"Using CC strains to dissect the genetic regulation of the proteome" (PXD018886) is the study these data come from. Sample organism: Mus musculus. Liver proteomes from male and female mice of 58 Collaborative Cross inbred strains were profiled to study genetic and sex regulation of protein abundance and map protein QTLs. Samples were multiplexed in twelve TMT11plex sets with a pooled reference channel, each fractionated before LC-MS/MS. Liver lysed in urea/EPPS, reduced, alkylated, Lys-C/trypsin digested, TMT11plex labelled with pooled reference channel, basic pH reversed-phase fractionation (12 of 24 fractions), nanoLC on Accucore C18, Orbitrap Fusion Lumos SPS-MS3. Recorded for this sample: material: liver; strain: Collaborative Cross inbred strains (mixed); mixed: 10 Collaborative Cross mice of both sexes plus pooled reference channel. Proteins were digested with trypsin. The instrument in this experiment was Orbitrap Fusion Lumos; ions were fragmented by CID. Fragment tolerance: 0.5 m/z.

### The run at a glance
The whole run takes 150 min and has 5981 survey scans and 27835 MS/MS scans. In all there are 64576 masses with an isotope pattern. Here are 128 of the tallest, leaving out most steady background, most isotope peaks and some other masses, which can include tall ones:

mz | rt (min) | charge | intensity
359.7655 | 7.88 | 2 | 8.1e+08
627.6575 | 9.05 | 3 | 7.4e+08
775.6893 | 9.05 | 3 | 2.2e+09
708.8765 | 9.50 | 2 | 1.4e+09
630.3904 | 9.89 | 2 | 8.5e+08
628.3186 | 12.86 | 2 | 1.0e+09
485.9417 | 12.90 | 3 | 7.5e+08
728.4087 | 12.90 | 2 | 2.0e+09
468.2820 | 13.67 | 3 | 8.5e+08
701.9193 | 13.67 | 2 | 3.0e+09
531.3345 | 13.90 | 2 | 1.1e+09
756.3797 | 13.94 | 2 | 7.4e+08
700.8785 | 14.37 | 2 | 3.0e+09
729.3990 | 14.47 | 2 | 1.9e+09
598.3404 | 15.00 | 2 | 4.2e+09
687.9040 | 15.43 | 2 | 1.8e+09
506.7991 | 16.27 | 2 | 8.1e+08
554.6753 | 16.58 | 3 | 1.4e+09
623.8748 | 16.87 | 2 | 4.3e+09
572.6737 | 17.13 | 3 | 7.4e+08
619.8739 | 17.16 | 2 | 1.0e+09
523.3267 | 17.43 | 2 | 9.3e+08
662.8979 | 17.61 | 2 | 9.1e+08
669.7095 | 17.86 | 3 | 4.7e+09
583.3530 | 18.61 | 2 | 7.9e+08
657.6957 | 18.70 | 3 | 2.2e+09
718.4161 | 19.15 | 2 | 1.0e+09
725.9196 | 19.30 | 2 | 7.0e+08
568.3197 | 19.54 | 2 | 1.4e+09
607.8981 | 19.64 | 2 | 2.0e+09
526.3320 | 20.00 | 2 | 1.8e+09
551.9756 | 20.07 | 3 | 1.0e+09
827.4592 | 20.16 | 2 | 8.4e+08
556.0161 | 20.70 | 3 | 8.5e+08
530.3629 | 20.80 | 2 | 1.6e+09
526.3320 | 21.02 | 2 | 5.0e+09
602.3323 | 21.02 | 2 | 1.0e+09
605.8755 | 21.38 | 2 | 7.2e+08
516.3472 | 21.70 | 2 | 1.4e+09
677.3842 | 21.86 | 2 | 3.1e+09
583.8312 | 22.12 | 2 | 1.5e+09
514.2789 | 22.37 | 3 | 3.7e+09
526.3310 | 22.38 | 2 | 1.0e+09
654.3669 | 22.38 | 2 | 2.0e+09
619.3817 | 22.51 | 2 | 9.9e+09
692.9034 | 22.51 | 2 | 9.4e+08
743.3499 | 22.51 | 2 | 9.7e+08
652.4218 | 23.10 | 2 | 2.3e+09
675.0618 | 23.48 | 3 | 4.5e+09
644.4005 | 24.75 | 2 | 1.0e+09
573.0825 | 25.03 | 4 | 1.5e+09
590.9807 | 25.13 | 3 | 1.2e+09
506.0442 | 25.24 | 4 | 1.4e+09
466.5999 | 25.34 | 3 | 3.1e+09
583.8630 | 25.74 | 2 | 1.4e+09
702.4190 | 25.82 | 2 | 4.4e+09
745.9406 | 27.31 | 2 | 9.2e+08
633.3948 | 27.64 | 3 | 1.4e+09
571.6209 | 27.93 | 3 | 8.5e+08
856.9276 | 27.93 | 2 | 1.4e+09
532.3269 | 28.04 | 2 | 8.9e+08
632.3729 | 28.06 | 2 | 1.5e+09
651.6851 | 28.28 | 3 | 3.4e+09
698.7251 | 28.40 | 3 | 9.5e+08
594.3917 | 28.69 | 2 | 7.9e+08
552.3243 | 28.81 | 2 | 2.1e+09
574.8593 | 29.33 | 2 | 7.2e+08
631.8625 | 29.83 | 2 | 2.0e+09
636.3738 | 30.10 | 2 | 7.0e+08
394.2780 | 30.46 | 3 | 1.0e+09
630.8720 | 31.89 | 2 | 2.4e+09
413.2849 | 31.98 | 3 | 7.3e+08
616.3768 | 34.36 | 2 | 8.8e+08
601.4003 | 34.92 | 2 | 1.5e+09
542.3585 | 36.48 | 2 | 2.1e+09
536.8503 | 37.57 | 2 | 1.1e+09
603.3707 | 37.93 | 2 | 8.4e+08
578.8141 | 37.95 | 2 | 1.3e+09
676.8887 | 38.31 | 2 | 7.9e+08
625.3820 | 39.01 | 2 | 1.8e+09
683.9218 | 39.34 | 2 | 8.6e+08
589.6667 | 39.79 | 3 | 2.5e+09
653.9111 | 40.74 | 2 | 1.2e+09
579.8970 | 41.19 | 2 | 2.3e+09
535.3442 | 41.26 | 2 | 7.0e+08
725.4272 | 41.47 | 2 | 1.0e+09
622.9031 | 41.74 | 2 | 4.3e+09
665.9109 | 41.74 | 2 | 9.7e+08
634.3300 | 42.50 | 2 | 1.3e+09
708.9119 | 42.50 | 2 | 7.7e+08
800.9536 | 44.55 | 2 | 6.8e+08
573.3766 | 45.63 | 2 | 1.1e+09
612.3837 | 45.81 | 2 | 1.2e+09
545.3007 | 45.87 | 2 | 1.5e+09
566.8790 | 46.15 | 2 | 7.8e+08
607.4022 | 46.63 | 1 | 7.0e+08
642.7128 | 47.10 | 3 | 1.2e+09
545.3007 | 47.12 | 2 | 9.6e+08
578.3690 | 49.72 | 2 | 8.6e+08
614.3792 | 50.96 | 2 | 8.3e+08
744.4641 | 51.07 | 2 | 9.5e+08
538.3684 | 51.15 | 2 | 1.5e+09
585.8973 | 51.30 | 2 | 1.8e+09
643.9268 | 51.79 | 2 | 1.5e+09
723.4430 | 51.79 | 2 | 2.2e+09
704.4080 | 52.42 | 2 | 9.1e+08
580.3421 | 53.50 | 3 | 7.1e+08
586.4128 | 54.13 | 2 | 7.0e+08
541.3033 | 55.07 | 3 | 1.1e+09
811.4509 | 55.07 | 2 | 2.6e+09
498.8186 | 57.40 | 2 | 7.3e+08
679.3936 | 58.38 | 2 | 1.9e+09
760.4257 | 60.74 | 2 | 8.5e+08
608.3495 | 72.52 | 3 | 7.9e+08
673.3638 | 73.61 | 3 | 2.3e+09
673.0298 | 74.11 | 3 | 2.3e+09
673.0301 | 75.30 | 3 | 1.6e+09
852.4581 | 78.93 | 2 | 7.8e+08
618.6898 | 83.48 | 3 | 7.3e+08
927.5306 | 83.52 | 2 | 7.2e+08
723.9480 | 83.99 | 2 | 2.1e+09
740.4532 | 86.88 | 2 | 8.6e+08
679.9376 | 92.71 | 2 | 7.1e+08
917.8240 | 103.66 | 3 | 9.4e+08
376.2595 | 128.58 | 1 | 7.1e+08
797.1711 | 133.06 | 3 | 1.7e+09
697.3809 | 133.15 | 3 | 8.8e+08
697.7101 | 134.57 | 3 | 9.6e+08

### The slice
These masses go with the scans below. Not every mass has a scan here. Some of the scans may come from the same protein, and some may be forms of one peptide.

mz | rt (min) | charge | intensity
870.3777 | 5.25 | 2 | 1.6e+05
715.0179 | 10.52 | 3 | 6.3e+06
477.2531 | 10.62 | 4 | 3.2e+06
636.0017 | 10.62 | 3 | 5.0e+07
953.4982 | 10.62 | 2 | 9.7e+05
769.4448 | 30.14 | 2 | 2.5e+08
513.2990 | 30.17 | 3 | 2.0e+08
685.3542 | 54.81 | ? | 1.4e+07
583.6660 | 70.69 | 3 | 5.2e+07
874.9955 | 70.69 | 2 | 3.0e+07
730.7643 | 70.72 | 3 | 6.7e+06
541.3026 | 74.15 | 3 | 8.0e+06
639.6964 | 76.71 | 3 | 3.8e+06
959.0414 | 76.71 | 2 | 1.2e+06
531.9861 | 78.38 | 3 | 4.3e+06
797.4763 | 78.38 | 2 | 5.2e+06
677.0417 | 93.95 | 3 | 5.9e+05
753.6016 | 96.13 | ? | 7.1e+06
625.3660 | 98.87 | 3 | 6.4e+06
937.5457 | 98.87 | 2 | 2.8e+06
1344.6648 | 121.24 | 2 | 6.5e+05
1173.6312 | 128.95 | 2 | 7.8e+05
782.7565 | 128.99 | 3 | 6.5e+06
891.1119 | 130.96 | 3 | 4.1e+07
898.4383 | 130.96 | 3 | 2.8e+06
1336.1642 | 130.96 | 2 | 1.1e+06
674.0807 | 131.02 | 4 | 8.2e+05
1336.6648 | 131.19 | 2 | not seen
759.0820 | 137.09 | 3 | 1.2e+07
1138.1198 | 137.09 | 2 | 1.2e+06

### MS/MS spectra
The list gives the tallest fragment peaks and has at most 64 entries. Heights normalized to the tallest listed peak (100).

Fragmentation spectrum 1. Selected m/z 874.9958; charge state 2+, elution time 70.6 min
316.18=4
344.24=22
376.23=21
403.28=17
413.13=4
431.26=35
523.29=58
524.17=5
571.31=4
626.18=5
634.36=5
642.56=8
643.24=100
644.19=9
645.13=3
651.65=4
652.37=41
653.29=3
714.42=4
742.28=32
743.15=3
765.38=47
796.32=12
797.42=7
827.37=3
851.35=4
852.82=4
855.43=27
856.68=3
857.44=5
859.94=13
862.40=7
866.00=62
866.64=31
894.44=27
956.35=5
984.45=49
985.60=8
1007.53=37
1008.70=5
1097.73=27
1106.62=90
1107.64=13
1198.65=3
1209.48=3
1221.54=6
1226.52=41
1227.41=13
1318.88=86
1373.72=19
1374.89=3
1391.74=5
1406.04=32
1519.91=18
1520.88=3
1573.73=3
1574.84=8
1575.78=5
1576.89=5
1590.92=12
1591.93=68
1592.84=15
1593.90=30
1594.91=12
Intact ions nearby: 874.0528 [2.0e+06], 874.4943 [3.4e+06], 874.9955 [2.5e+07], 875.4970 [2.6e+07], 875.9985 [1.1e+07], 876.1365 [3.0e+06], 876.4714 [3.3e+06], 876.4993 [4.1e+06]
ID: [TMT6plex]-NSPDVLEIEFK[TMT6plex] - almost certain, 99%
Protein: Argininosuccinate synthase (Ass1, P16460)
Matched peaks: 376.23 = y1, 523.29 = y2, 652.37 = y3, 765.38 = y4, 894.44 = y5, 1007.53 = y6, 1106.62 = y7, 1221.54 = y8, 1318.88 = y9, 344.24 = b1, 431.26 = b2, 643.24 = b4, 742.28 = b5, 855.43 = b6, 984.45 = b7, 1097.73 = b8, 1226.52 = b9, 1373.72 = b10, 634.36 = y3-H2O, 413.13 = b2-H2O, 626.18 = b4-NH3, 1209.48 = b9-NH3, 316.18 = a1, 403.28 = a2, 714.42 = a5, 827.37 = a6, 1198.65 = a9, 866.00 = precursor-H2O++, 524.17 = y2 13C, 644.19 = b4 13C, 653.29 = y3 13C, 743.15 = b5 13C, 985.60 = b7 13C, 1008.70 = y6 13C, 1107.64 = y7 13C, 1227.41 = b9 13C, 1374.89 = b10 13C

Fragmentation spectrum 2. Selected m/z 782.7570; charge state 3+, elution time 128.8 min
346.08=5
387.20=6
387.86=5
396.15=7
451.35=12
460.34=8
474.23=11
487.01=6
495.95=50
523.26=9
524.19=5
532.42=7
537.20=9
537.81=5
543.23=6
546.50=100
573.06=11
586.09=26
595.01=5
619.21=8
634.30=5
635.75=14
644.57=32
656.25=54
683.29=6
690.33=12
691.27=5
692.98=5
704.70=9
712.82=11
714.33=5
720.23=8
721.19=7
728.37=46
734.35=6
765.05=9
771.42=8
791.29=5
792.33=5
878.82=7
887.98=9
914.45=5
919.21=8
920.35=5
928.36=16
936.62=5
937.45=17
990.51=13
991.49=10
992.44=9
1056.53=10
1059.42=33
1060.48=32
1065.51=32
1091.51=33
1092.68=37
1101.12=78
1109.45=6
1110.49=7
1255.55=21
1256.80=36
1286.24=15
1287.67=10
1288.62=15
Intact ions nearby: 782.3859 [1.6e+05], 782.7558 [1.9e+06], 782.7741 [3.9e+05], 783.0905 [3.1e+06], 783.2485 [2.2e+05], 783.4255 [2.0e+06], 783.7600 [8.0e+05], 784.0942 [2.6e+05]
ID: [TMT6plex]-LEAFTQATPVPLEFVQQAQ - highly likely, 90%
Protein: Protein PRRC1 (Prrc1, Q3UPH1)
Matched peaks: 346.08 = y3, 474.23 = y4, 573.06 = y5, 720.23 = y6, 1059.42 = y9, 1255.55 = y11, 543.23 = b3, 690.33 = b4, 791.29 = b5, 919.21 = b6, 460.34 = b6++, 990.51 = b7, 495.95 = b7++, 1091.51 = b8, 546.50 = b8++, 595.01 = b9++, 1287.67 = b10, 644.57 = b10++, 692.98 = b11++, 887.98 = b14++, 937.45 = b15++, 1065.51 = b17++, 691.27 = b4 13C, 920.35 = b6 13C, 991.49 = b7 13C

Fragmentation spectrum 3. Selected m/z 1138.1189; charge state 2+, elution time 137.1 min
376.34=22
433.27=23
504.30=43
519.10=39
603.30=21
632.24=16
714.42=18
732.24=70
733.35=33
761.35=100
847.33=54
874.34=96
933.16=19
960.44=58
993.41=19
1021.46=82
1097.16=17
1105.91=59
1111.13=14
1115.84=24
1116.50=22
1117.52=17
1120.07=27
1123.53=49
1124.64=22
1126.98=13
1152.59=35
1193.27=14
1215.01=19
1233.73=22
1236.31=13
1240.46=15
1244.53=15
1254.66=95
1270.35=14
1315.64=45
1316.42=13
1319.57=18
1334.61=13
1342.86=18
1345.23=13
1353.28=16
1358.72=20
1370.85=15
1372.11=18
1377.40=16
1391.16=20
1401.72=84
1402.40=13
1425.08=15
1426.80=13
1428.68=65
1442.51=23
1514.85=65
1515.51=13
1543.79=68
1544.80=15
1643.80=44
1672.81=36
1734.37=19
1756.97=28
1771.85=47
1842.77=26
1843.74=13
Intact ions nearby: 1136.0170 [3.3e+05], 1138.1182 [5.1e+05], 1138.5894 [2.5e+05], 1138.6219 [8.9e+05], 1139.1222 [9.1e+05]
ID: [TMT6plex]-TTSLELFMYLN[Deamidated]EVAGK[TMT6plex] - almost certain, 99%
Protein: Argininosuccinate synthase (Ass1, P16460)
Matched peaks: 376.34 = y1, 433.27 = y2, 504.30 = y3, 603.30 = y4, 732.24 = y5, 847.33 = y6, 960.44 = y7, 1123.53 = y8, 1254.66 = y9, 1401.72 = y10, 1514.85 = y11, 1643.80 = y12, 1756.97 = y13, 519.10 = b3, 632.24 = b4, 761.35 = b5, 874.34 = b6, 1021.46 = b7, 1152.59 = b8, 1315.64 = b9, 1428.68 = b10, 1543.79 = b11, 1672.81 = b12, 1771.85 = b13, 1842.77 = b14, 714.42 = y5-H2O, 993.41 = a7, 733.35 = y5 13C, 1124.64 = y8 13C, 1544.80 = b11 13C

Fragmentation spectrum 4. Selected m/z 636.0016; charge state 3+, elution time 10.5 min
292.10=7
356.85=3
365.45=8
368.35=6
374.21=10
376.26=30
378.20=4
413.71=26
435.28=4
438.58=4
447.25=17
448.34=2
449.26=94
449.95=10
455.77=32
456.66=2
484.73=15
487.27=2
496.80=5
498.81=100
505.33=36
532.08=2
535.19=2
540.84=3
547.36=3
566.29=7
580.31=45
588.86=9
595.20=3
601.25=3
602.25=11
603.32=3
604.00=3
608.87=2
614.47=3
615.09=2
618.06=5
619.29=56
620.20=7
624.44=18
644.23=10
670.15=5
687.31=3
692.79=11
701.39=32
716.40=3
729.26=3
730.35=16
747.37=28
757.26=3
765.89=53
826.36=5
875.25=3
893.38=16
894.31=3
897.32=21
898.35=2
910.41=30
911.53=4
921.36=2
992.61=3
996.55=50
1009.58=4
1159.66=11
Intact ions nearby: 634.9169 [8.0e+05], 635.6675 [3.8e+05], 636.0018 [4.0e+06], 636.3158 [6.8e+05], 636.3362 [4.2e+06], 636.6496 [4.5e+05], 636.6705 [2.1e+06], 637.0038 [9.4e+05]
ID: [TMT6plex]-HIDC[Carbamidomethyl]AAVYQNEK[TMT6plex] - almost certain, 99%
Protein: Akr1c20 protein (Akr1c20, Q8VC77)
Matched peaks: 376.26 = y1, 505.33 = y2, 619.29 = y3, 747.37 = y4, 374.21 = y4++, 910.41 = y5, 455.77 = y5++, 1009.58 = y6, 540.84 = y7++, 595.20 = b3, 378.20 = b4++, 826.36 = b5, 413.71 = b5++, 897.32 = b6, 449.26 = b6++, 996.55 = b7, 498.81 = b7++, 1159.66 = b8, 580.31 = b8++, 644.23 = b9++, 701.39 = b10++, 765.89 = b11++, 487.27 = y2-H2O, 601.25 = y3-H2O, 602.25 = y3-NH3, 730.35 = y4-NH3, 893.38 = y5-NH3, 692.79 = b10-NH3++ or b10-H2O++, 603.32 = y3-NH3 13C, 620.20 = y3 13C, 894.31 = y5-NH3 13C, 898.35 = b6 13C, 911.53 = y5 13C

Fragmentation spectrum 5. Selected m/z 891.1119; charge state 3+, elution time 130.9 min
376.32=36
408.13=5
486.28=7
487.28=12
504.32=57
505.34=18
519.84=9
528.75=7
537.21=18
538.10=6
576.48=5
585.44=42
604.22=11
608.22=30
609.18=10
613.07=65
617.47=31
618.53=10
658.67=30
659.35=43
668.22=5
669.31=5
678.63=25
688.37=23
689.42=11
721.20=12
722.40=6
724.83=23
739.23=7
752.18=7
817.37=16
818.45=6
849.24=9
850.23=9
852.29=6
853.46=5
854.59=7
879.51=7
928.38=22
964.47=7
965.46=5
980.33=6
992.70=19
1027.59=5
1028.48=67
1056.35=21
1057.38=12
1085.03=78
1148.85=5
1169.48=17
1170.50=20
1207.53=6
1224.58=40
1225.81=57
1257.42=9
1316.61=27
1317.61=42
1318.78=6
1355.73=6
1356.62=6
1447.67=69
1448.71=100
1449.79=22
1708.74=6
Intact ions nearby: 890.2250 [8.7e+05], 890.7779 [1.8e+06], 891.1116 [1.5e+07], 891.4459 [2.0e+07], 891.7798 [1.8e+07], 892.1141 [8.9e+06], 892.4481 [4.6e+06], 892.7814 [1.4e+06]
ID: [TMT6plex]-MSNYDTDLFMPYFEAIQK[TMT6plex] - almost certain, 99%
Protein: Alanine--tRNA ligase, cytoplasmic (Aars1, Q8BGQ7)
Matched peaks: 376.32 = y1, 504.32 = y2, 617.47 = y3, 688.37 = y4, 817.37 = y5, 964.47 = y6, 1224.58 = y8, 613.07 = y8++, 1355.73 = y9, 678.63 = y9++, 752.18 = y10++, 1056.35 = b7, 528.75 = b7++, 1169.48 = b8, 585.44 = b8++, 1316.61 = b9, 658.67 = b9++, 1447.67 = b10, 854.59 = b12++, 928.38 = b13++, 992.70 = b14++, 1148.85 = b17++, 486.28 = y2-H2O, 487.28 = y2-NH3, 1207.53 = y8-NH3, 669.31 = y9-H2O++, 505.34 = y2 13C, 618.53 = y3 13C, 689.42 = y4 13C, 818.45 = y5 13C, 965.46 = y6 13C, 1057.38 = b7 13C

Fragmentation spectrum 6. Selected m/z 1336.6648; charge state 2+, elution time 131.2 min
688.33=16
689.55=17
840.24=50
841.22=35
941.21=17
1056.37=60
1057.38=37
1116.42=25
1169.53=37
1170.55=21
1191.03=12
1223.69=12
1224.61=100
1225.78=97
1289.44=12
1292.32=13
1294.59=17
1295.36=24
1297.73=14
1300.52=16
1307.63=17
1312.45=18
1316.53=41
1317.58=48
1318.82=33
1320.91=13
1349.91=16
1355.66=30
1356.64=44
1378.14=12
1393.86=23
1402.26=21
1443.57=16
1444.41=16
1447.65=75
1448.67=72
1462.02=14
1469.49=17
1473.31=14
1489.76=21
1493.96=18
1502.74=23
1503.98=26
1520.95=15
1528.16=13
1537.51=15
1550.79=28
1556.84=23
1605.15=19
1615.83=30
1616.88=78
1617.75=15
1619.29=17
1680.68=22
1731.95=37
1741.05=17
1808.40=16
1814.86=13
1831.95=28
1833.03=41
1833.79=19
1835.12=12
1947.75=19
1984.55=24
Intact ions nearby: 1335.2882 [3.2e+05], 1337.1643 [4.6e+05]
ID: [TMT6plex]-MSNYDTDLFMPYFEAIQK[TMT6plex] with an M+1 precursor - highly likely, 90%
Protein: Alanine--tRNA ligase, cytoplasmic (Aars1, Q8BGQ7)
Matched peaks: 688.33 = y4, 1224.61 = y8, 1355.66 = y9, 1502.74 = y10, 1615.83 = y11, 1831.95 = y13, 840.24 = b5, 1056.37 = b7, 1169.53 = b8, 1316.53 = b9, 1447.65 = b10, 1814.86 = y13-NH3, 1057.38 = b7 13C, 1170.55 = b8 13C, 1225.78 = y8 13C, 1448.67 = b10 13C

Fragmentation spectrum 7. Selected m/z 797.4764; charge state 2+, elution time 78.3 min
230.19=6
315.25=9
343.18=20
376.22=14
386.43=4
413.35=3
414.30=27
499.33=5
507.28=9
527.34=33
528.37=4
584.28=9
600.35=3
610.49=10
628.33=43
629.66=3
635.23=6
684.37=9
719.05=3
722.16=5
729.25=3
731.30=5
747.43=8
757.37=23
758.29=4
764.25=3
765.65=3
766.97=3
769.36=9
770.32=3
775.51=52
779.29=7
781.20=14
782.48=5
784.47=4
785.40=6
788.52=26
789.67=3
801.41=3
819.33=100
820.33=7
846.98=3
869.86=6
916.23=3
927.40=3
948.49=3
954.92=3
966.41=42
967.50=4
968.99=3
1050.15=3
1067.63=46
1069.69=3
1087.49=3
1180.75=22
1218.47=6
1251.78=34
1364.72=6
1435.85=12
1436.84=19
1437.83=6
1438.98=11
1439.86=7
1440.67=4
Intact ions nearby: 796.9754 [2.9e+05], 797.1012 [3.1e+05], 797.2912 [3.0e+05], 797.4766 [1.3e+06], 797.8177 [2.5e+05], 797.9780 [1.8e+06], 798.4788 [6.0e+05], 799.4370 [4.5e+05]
ID: [TMT6plex]-LALTFPSQMK[TMT6plex] - almost certain, 99%
Protein: Protein diaphanous homolog 2 (Diaph2, O70566)
Matched peaks: 376.22 = y1, 507.28 = y2, 635.23 = y3, 819.33 = y5, 966.41 = y6, 1067.63 = y7, 1180.75 = y8, 1251.78 = y9, 343.18 = b1, 414.30 = b2, 527.34 = b3, 628.33 = b4, 775.51 = b5, 1087.49 = b8, 1218.47 = b9, 801.41 = y5-H2O, 948.49 = y6-H2O, 610.49 = b4-H2O, 757.37 = b5-H2O, 1069.69 = b8-H2O, 315.25 = a1, 386.43 = a2, 499.33 = a3, 600.35 = a4, 747.43 = a5, 788.52 = precursor-H2O++, 528.37 = b3 13C, 758.29 = b5-H2O 13C, 820.33 = y5 13C, 967.50 = y6 13C

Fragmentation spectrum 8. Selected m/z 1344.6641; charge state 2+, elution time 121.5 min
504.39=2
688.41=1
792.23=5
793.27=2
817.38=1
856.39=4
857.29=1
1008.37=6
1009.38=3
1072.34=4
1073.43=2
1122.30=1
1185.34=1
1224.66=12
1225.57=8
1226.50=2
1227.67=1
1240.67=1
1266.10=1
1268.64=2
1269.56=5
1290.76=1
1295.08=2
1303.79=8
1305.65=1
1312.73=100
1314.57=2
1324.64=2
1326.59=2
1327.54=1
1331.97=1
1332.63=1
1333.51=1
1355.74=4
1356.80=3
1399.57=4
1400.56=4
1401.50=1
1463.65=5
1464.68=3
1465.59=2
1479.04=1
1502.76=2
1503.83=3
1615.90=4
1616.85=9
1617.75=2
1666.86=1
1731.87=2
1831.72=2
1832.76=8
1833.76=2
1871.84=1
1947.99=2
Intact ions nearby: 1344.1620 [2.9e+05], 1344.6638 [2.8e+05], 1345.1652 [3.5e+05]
ID: [TMT6plex]-M[Oxidation]SNYDTDLFMPYFEAIQK[TMT6plex] with an M+1 precursor - highly likely, 90%
Protein: Alanine--tRNA ligase, cytoplasmic (Aars1, Q8BGQ7)
Matched peaks: 504.39 = y2, 1224.66 = y8, 1355.74 = y9, 1615.90 = y11, 856.39 = b5, 1072.34 = b7, 1332.63 = b9, 1463.65 = b10, 1314.57 = b9-H2O, 857.29 = b5 13C, 1073.43 = b7 13C, 1225.57 = y8 13C, 1356.80 = y9 13C, 1464.68 = b10 13C

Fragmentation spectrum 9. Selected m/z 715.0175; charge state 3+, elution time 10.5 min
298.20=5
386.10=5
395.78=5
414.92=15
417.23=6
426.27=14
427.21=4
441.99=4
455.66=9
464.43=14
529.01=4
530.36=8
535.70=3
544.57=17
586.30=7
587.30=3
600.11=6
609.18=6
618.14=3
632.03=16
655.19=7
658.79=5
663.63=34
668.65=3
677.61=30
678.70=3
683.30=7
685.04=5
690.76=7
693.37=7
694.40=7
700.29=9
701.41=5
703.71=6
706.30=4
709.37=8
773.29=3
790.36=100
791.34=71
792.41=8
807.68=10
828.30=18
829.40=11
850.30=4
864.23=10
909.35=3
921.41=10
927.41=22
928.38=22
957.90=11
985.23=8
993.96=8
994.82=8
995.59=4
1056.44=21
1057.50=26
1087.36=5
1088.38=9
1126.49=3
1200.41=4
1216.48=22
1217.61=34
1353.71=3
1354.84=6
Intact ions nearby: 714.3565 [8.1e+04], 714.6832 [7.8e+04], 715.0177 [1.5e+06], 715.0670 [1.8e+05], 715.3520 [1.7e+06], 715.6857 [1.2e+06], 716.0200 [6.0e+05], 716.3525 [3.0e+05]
ID: [TMT6plex]-PVC[Carbamidomethyl]NQVEC[Carbamidomethyl]HPYLNQR - almost certain, 99%
Protein: Akr1c20 protein (Akr1c20, Q8VC77)
Matched peaks: 417.23 = y3, 530.36 = y4, 693.37 = y5, 790.36 = y6, 395.78 = y6++, 1087.36 = y8, 544.57 = y8++, 426.27 = b2, 586.30 = b3, 700.29 = b4, 828.30 = b5, 414.92 = b5++, 1056.44 = b7, 677.61 = b9++, 807.68 = b11++, 864.23 = b12++, 921.41 = b13++, 985.23 = b14++, 773.29 = y6-NH3, 850.30 = y13-H2O++, 683.30 = b4-NH3, 464.43 = y7++ or b6++, 927.41 = y7 or b6, 1216.48 = y9 or b8, 427.21 = b2 13C, 587.30 = b3 13C, 701.41 = b4 13C, 829.40 = b5 13C

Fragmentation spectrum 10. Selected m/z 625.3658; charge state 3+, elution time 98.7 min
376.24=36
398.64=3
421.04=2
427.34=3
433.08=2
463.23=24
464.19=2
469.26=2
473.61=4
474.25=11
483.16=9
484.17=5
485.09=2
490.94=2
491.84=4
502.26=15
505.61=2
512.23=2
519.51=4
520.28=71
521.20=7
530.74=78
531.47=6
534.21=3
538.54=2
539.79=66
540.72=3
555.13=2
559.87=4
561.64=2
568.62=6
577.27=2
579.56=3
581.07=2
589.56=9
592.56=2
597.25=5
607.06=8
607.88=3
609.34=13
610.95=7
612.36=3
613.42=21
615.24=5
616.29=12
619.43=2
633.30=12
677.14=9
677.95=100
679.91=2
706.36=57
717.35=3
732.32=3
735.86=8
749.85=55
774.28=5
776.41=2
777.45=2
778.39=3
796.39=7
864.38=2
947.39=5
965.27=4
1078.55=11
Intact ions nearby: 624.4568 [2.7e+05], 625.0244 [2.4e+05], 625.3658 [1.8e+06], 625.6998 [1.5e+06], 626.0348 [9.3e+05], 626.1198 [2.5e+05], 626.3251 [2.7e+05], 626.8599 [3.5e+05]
ID: [TMT6plex]-AYGPVFTLYLGSK[TMT6plex] - almost certain, 99%
Protein: Cytochrome P450 2C29 (Cyp2c29, Q64458)
Matched peaks: 376.24 = y1, 463.23 = y2, 520.28 = y3, 633.30 = y4, 796.39 = y5, 398.64 = y5++, 717.35 = b5, 864.38 = b6, 483.16 = b7++, 1078.55 = b8, 539.79 = b8++, 677.95 = b10++, 749.85 = b12++, 502.26 = y3-H2O, 616.29 = y4-NH3, 474.25 = b7-H2O++, 530.74 = b8-H2O++, 706.36 = b11++ or y11++

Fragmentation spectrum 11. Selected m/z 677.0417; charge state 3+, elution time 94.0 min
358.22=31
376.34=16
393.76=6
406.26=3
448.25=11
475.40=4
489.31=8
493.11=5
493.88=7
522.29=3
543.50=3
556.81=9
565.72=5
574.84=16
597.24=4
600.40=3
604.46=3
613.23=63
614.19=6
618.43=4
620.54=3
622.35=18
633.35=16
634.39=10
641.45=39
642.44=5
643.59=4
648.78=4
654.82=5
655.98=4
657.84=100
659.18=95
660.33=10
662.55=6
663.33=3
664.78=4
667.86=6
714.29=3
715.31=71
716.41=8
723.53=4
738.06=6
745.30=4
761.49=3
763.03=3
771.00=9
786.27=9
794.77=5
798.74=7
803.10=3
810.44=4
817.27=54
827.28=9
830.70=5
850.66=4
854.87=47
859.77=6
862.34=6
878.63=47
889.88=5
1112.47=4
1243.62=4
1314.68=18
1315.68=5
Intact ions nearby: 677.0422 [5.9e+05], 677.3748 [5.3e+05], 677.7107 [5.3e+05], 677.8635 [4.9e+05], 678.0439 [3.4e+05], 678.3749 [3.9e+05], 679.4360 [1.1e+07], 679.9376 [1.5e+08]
ID: [TMT6plex]-FELTC[Carbamidomethyl]YSLAPQ[Deamidated]IK[TMT6plex] - almost certain, 99%
Protein: Argininosuccinate synthase (Ass1, P16460)
Matched peaks: 376.34 = y1, 489.31 = y2, 618.43 = y3, 715.31 = y4, 786.27 = y5, 393.76 = y5++, 493.88 = y7++, 522.29 = b6++, 565.72 = b7++, 1243.62 = b8, 622.35 = b8++, 1314.68 = b9, 657.84 = b9++, 771.00 = b11++, 600.40 = y3-H2O, 862.34 = b5-H2O, 1112.47 = b7-H2O, 556.81 = b7-H2O++, 613.23 = b8-H2O++, 358.22 = y1-H2O or y4++, 827.28 = b12++ or y12++, 716.41 = y4 13C, 1315.68 = b9 13C

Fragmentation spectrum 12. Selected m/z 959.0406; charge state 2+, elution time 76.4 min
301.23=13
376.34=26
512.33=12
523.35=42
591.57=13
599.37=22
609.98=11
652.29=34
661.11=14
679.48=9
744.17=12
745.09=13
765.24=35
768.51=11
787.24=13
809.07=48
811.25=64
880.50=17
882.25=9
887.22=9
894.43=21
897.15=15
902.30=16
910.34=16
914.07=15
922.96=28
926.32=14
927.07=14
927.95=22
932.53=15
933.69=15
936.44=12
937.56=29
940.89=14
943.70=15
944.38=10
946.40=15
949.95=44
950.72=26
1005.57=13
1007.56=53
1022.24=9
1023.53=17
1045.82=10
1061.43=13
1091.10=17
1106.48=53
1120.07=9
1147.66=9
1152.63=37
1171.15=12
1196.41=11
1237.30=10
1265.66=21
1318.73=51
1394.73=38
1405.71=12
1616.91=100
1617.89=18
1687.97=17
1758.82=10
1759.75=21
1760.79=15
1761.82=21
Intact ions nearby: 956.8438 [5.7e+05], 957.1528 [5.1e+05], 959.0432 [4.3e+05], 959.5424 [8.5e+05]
Against scan 1, the neutral mass is about 168.09 Da heavier. The peaks in common include that scan's y1, y2, y3, y4, y5, y6, y7 and y9. Shifted by that mass: that scan's b1 to 512.33 (b3 here), b2 to 599.37 (b4 here), b4 to 811.25 (b6 here), b5 to 910.34 (b7 here), b6 to 1023.53 (b8 here).
ID: [TMT6plex]-APNSPDVLEIEFK[TMT6plex] - almost certain, 99%
Protein: Argininosuccinate synthase (Ass1, P16460)
Matched peaks: 376.34 = y1, 523.35 = y2, 652.29 = y3, 765.24 = y4, 894.43 = y5, 1007.56 = y6, 1106.48 = y7, 1318.73 = y9, 1405.71 = y10, 1616.91 = y12, 809.07 = y12++, 301.23 = b1, 512.33 = b3, 599.37 = b4, 811.25 = b6, 910.34 = b7, 1023.53 = b8, 1152.63 = b9, 1265.66 = b10, 1394.73 = b11, 679.48 = b5-NH3, 1005.57 = b8-H2O, 949.95 = precursor-H2O++, 1617.89 = y12 13C

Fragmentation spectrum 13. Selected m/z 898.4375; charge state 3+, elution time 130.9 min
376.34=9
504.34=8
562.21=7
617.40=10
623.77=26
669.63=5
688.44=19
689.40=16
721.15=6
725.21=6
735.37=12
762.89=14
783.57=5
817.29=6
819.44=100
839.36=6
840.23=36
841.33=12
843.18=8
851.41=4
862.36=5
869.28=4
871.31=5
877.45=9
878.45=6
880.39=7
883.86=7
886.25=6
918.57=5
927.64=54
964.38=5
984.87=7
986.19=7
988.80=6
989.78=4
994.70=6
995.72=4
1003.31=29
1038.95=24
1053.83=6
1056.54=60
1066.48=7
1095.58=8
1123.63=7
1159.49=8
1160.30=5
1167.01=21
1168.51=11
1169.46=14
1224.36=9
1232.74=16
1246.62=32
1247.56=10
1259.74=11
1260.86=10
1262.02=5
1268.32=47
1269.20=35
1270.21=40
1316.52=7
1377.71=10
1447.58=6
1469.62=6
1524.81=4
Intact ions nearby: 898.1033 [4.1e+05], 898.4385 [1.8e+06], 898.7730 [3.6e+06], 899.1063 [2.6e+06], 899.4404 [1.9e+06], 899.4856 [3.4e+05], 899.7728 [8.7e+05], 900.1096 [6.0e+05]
Compared with scan 5, this peptide measures about 21.98 Da heavier. The peaks in common include scan 5's b7, b8, b9, b10, y1, y2, y3 and y4. Shifted by that mass, divided by the ion's charge: that scan's b14++ to 1003.31, b17++ to 1159.49, y5 to 839.36, y8 to 1246.62, y8++ to 623.77.
ID: [TMT6plex]-MSNYDTDLFMPYFEAIQK[TMT6plex], carrying a sodium ion in place of a proton (+21.982 Da) at an undetermined site - highly likely, 90%
Protein: Alanine--tRNA ligase, cytoplasmic (Aars1, Q8BGQ7)
Matched peaks: 376.34 = y1, 504.34 = y2, 617.40 = y3, 688.44 = y4, 839.36 = y5, 1246.62 = y8, 623.77 = y8++, 1377.71 = y9, 1524.81 = y10, 762.89 = y10++, 819.44 = y11++, 927.64 = y13++, 984.87 = y14++, 1066.48 = y15++, 1123.63 = y16++, 1167.01 = y17++, 562.21 = b3, 725.21 = b4, 840.23 = b5, 1056.54 = b7, 1169.46 = b8, 1316.52 = b9, 1447.58 = b10, 1003.31 = b14++, 1038.95 = b15++, 1095.58 = b16++, 1159.49 = b17++, 918.57 = y13-H2O++, 841.33 = b5 13C, 1247.56 = y8 13C

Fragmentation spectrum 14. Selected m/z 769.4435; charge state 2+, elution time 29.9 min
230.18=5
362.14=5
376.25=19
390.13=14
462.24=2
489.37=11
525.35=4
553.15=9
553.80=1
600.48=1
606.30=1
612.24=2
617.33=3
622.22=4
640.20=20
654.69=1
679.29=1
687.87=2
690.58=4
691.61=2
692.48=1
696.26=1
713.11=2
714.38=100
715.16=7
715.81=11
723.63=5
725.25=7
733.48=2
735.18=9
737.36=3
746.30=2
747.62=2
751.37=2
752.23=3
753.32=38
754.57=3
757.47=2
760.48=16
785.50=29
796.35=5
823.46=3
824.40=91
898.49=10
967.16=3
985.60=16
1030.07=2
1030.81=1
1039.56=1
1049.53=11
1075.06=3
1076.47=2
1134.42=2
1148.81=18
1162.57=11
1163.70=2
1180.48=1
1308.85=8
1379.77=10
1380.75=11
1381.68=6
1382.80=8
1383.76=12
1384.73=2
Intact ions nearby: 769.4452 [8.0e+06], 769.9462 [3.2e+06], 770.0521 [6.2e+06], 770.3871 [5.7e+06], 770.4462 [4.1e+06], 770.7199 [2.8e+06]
ID: [TMT6plex]-C[Carbamidomethyl]YSLAPQIK[TMT6plex] - almost certain, 99%
Protein: Argininosuccinate synthase (Ass1, P16460)
Matched peaks: 376.25 = y1, 489.37 = y2, 617.33 = y3, 714.38 = y4, 785.50 = y5, 898.49 = y6, 985.60 = y7, 1148.81 = y8, 390.13 = b1, 553.15 = b2, 640.20 = b3, 753.32 = b4, 824.40 = b5, 1049.53 = b7, 1162.57 = b8, 622.22 = b3-H2O, 362.14 = a1, 525.35 = a2, 612.24 = a3, 725.25 = a4, 796.35 = a5, 760.48 = precursor-H2O++, 1163.70 = b8 13C

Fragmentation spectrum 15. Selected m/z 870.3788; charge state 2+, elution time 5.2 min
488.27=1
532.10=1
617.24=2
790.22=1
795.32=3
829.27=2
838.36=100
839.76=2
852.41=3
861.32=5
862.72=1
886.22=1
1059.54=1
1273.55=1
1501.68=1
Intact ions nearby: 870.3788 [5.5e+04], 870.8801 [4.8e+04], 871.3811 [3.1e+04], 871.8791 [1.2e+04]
ID: [TMT6plex]-EEEM[Oxidation]GEEEEVER - highly likely, 90%
Protein: Chromodomain-helicase-DNA-binding protein 4 (Chd4, Q6PDQ2)
Matched peaks: 532.10 = y4, 488.27 = b2, 617.24 = b3, 861.32 = precursor-H2O++

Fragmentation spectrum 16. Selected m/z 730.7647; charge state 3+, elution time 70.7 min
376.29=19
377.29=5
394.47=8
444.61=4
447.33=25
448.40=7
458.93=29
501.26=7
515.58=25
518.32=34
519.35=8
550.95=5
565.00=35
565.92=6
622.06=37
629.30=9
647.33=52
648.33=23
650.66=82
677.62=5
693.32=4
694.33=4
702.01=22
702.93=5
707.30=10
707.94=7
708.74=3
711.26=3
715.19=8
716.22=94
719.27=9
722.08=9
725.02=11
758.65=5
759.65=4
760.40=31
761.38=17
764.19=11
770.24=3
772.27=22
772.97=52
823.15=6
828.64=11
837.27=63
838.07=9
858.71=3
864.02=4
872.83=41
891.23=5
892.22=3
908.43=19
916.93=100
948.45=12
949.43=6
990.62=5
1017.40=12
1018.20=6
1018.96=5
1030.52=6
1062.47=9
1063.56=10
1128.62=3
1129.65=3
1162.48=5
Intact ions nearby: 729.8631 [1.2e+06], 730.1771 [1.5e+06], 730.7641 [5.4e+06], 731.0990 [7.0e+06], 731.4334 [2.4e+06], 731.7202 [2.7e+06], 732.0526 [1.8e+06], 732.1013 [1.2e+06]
ID: [TMT6plex]-K[TMT6plex]AEEIVNGMIEAAK[TMT6plex] - almost certain, 99%
Protein: Alanine--tRNA ligase, cytoplasmic (Aars1, Q8BGQ7)
Matched peaks: 376.29 = y1, 447.33 = y2, 518.32 = y3, 647.33 = y4, 760.40 = y5, 948.45 = y7, 1062.47 = y8, 458.93 = b4++, 515.58 = b5++, 1128.62 = b6, 565.00 = b6++, 622.06 = b7++, 650.66 = b8++, 716.22 = b9++, 772.27 = b10++, 837.27 = b11++, 872.83 = b12++, 908.43 = b13++, 501.26 = y3-NH3, 725.02 = precursor-H2O+++, 377.29 = y1 13C, 448.40 = y2 13C, 519.35 = y3 13C, 648.33 = y4 13C, 761.38 = y5 13C, 949.43 = y7 13C

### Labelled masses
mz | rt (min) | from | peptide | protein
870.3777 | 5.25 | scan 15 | [TMT6plex]-EEEM[Oxidation]GEEEEVER | Chd4
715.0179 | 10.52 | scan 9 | [TMT6plex]-PVC[Carbamidomethyl]NQVEC[Carbamidomethyl]HPYLNQR | Akr1c20
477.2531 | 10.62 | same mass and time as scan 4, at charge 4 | [TMT6plex]-HIDC[Carbamidomethyl]AAVYQNEK[TMT6plex] | Akr1c20
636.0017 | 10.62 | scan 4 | [TMT6plex]-HIDC[Carbamidomethyl]AAVYQNEK[TMT6plex] | Akr1c20
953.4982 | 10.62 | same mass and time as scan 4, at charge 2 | [TMT6plex]-HIDC[Carbamidomethyl]AAVYQNEK[TMT6plex] | Akr1c20
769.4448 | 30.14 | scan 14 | [TMT6plex]-C[Carbamidomethyl]YSLAPQIK[TMT6plex] | Ass1
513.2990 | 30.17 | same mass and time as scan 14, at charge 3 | [TMT6plex]-C[Carbamidomethyl]YSLAPQIK[TMT6plex] | Ass1
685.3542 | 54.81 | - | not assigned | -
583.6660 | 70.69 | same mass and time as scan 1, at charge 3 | [TMT6plex]-NSPDVLEIEFK[TMT6plex] | Ass1
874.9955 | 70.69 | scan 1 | [TMT6plex]-NSPDVLEIEFK[TMT6plex] | Ass1
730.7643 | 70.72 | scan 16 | [TMT6plex]-K[TMT6plex]AEEIVNGMIEAAK[TMT6plex] | Aars1
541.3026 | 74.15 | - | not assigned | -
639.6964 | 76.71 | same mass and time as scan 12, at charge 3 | [TMT6plex]-APNSPDVLEIEFK[TMT6plex] | Ass1
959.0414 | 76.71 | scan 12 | [TMT6plex]-APNSPDVLEIEFK[TMT6plex] | Ass1
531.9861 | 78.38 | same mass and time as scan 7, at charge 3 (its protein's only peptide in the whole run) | [TMT6plex]-LALTFPSQMK[TMT6plex] | Diaph2 (rests on one peptide)
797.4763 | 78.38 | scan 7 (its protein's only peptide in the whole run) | [TMT6plex]-LALTFPSQMK[TMT6plex] | Diaph2 (rests on one peptide)
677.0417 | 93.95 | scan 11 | [TMT6plex]-FELTC[Carbamidomethyl]YSLAPQ[Deamidated]IK[TMT6plex] | Ass1
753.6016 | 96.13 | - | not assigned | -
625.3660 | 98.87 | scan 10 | [TMT6plex]-AYGPVFTLYLGSK[TMT6plex] | Cyp2c29
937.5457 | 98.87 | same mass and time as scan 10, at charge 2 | [TMT6plex]-AYGPVFTLYLGSK[TMT6plex] | Cyp2c29
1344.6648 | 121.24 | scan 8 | [TMT6plex]-M[Oxidation]SNYDTDLFMPYFEAIQK[TMT6plex] with an M+1 precursor | Aars1
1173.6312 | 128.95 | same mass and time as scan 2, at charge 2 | [TMT6plex]-LEAFTQATPVPLEFVQQAQ | Prrc1
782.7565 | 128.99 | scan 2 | [TMT6plex]-LEAFTQATPVPLEFVQQAQ | Prrc1
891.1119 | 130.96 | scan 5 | [TMT6plex]-MSNYDTDLFMPYFEAIQK[TMT6plex] | Aars1
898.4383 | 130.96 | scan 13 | [TMT6plex]-MSNYDTDLFMPYFEAIQK[TMT6plex] plus a sodium ion in place of a proton (+21.982 Da), site not determined | Aars1
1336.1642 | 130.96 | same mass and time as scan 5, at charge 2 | [TMT6plex]-MSNYDTDLFMPYFEAIQK[TMT6plex] | Aars1
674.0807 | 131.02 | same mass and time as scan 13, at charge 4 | [TMT6plex]-MSNYDTDLFMPYFEAIQK[TMT6plex], carrying a sodium ion in place of a proton (+21.982 Da) at an undetermined site | Aars1
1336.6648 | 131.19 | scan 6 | [TMT6plex]-MSNYDTDLFMPYFEAIQK[TMT6plex] with an M+1 precursor | Aars1
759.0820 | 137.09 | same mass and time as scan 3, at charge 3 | [TMT6plex]-TTSLELFMYLN[Deamidated]EVAGK[TMT6plex] | Ass1
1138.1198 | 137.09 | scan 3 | [TMT6plex]-TTSLELFMYLN[Deamidated]EVAGK[TMT6plex] | Ass1

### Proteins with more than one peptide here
- Scans 1, 3, 11, 12 and 14: 5 peptides of Argininosuccinate synthase (Ass1, P16460). These scans cover residues 128-140, 216-228 and 245-260 of its 412 residues.
- Scans 4 and 9: 2 peptides of Akr1c20 protein (Akr1c20, Q8VC77). These scans cover residues 48-59 and 186-200 of its 323 residues.
- Scans 5, 6, 8, 13 and 16: 2 peptides of Alanine--tRNA ligase, cytoplasmic (Aars1, Q8BGQ7). These scans cover residues 255-272 and 651-664 of its 968 residues.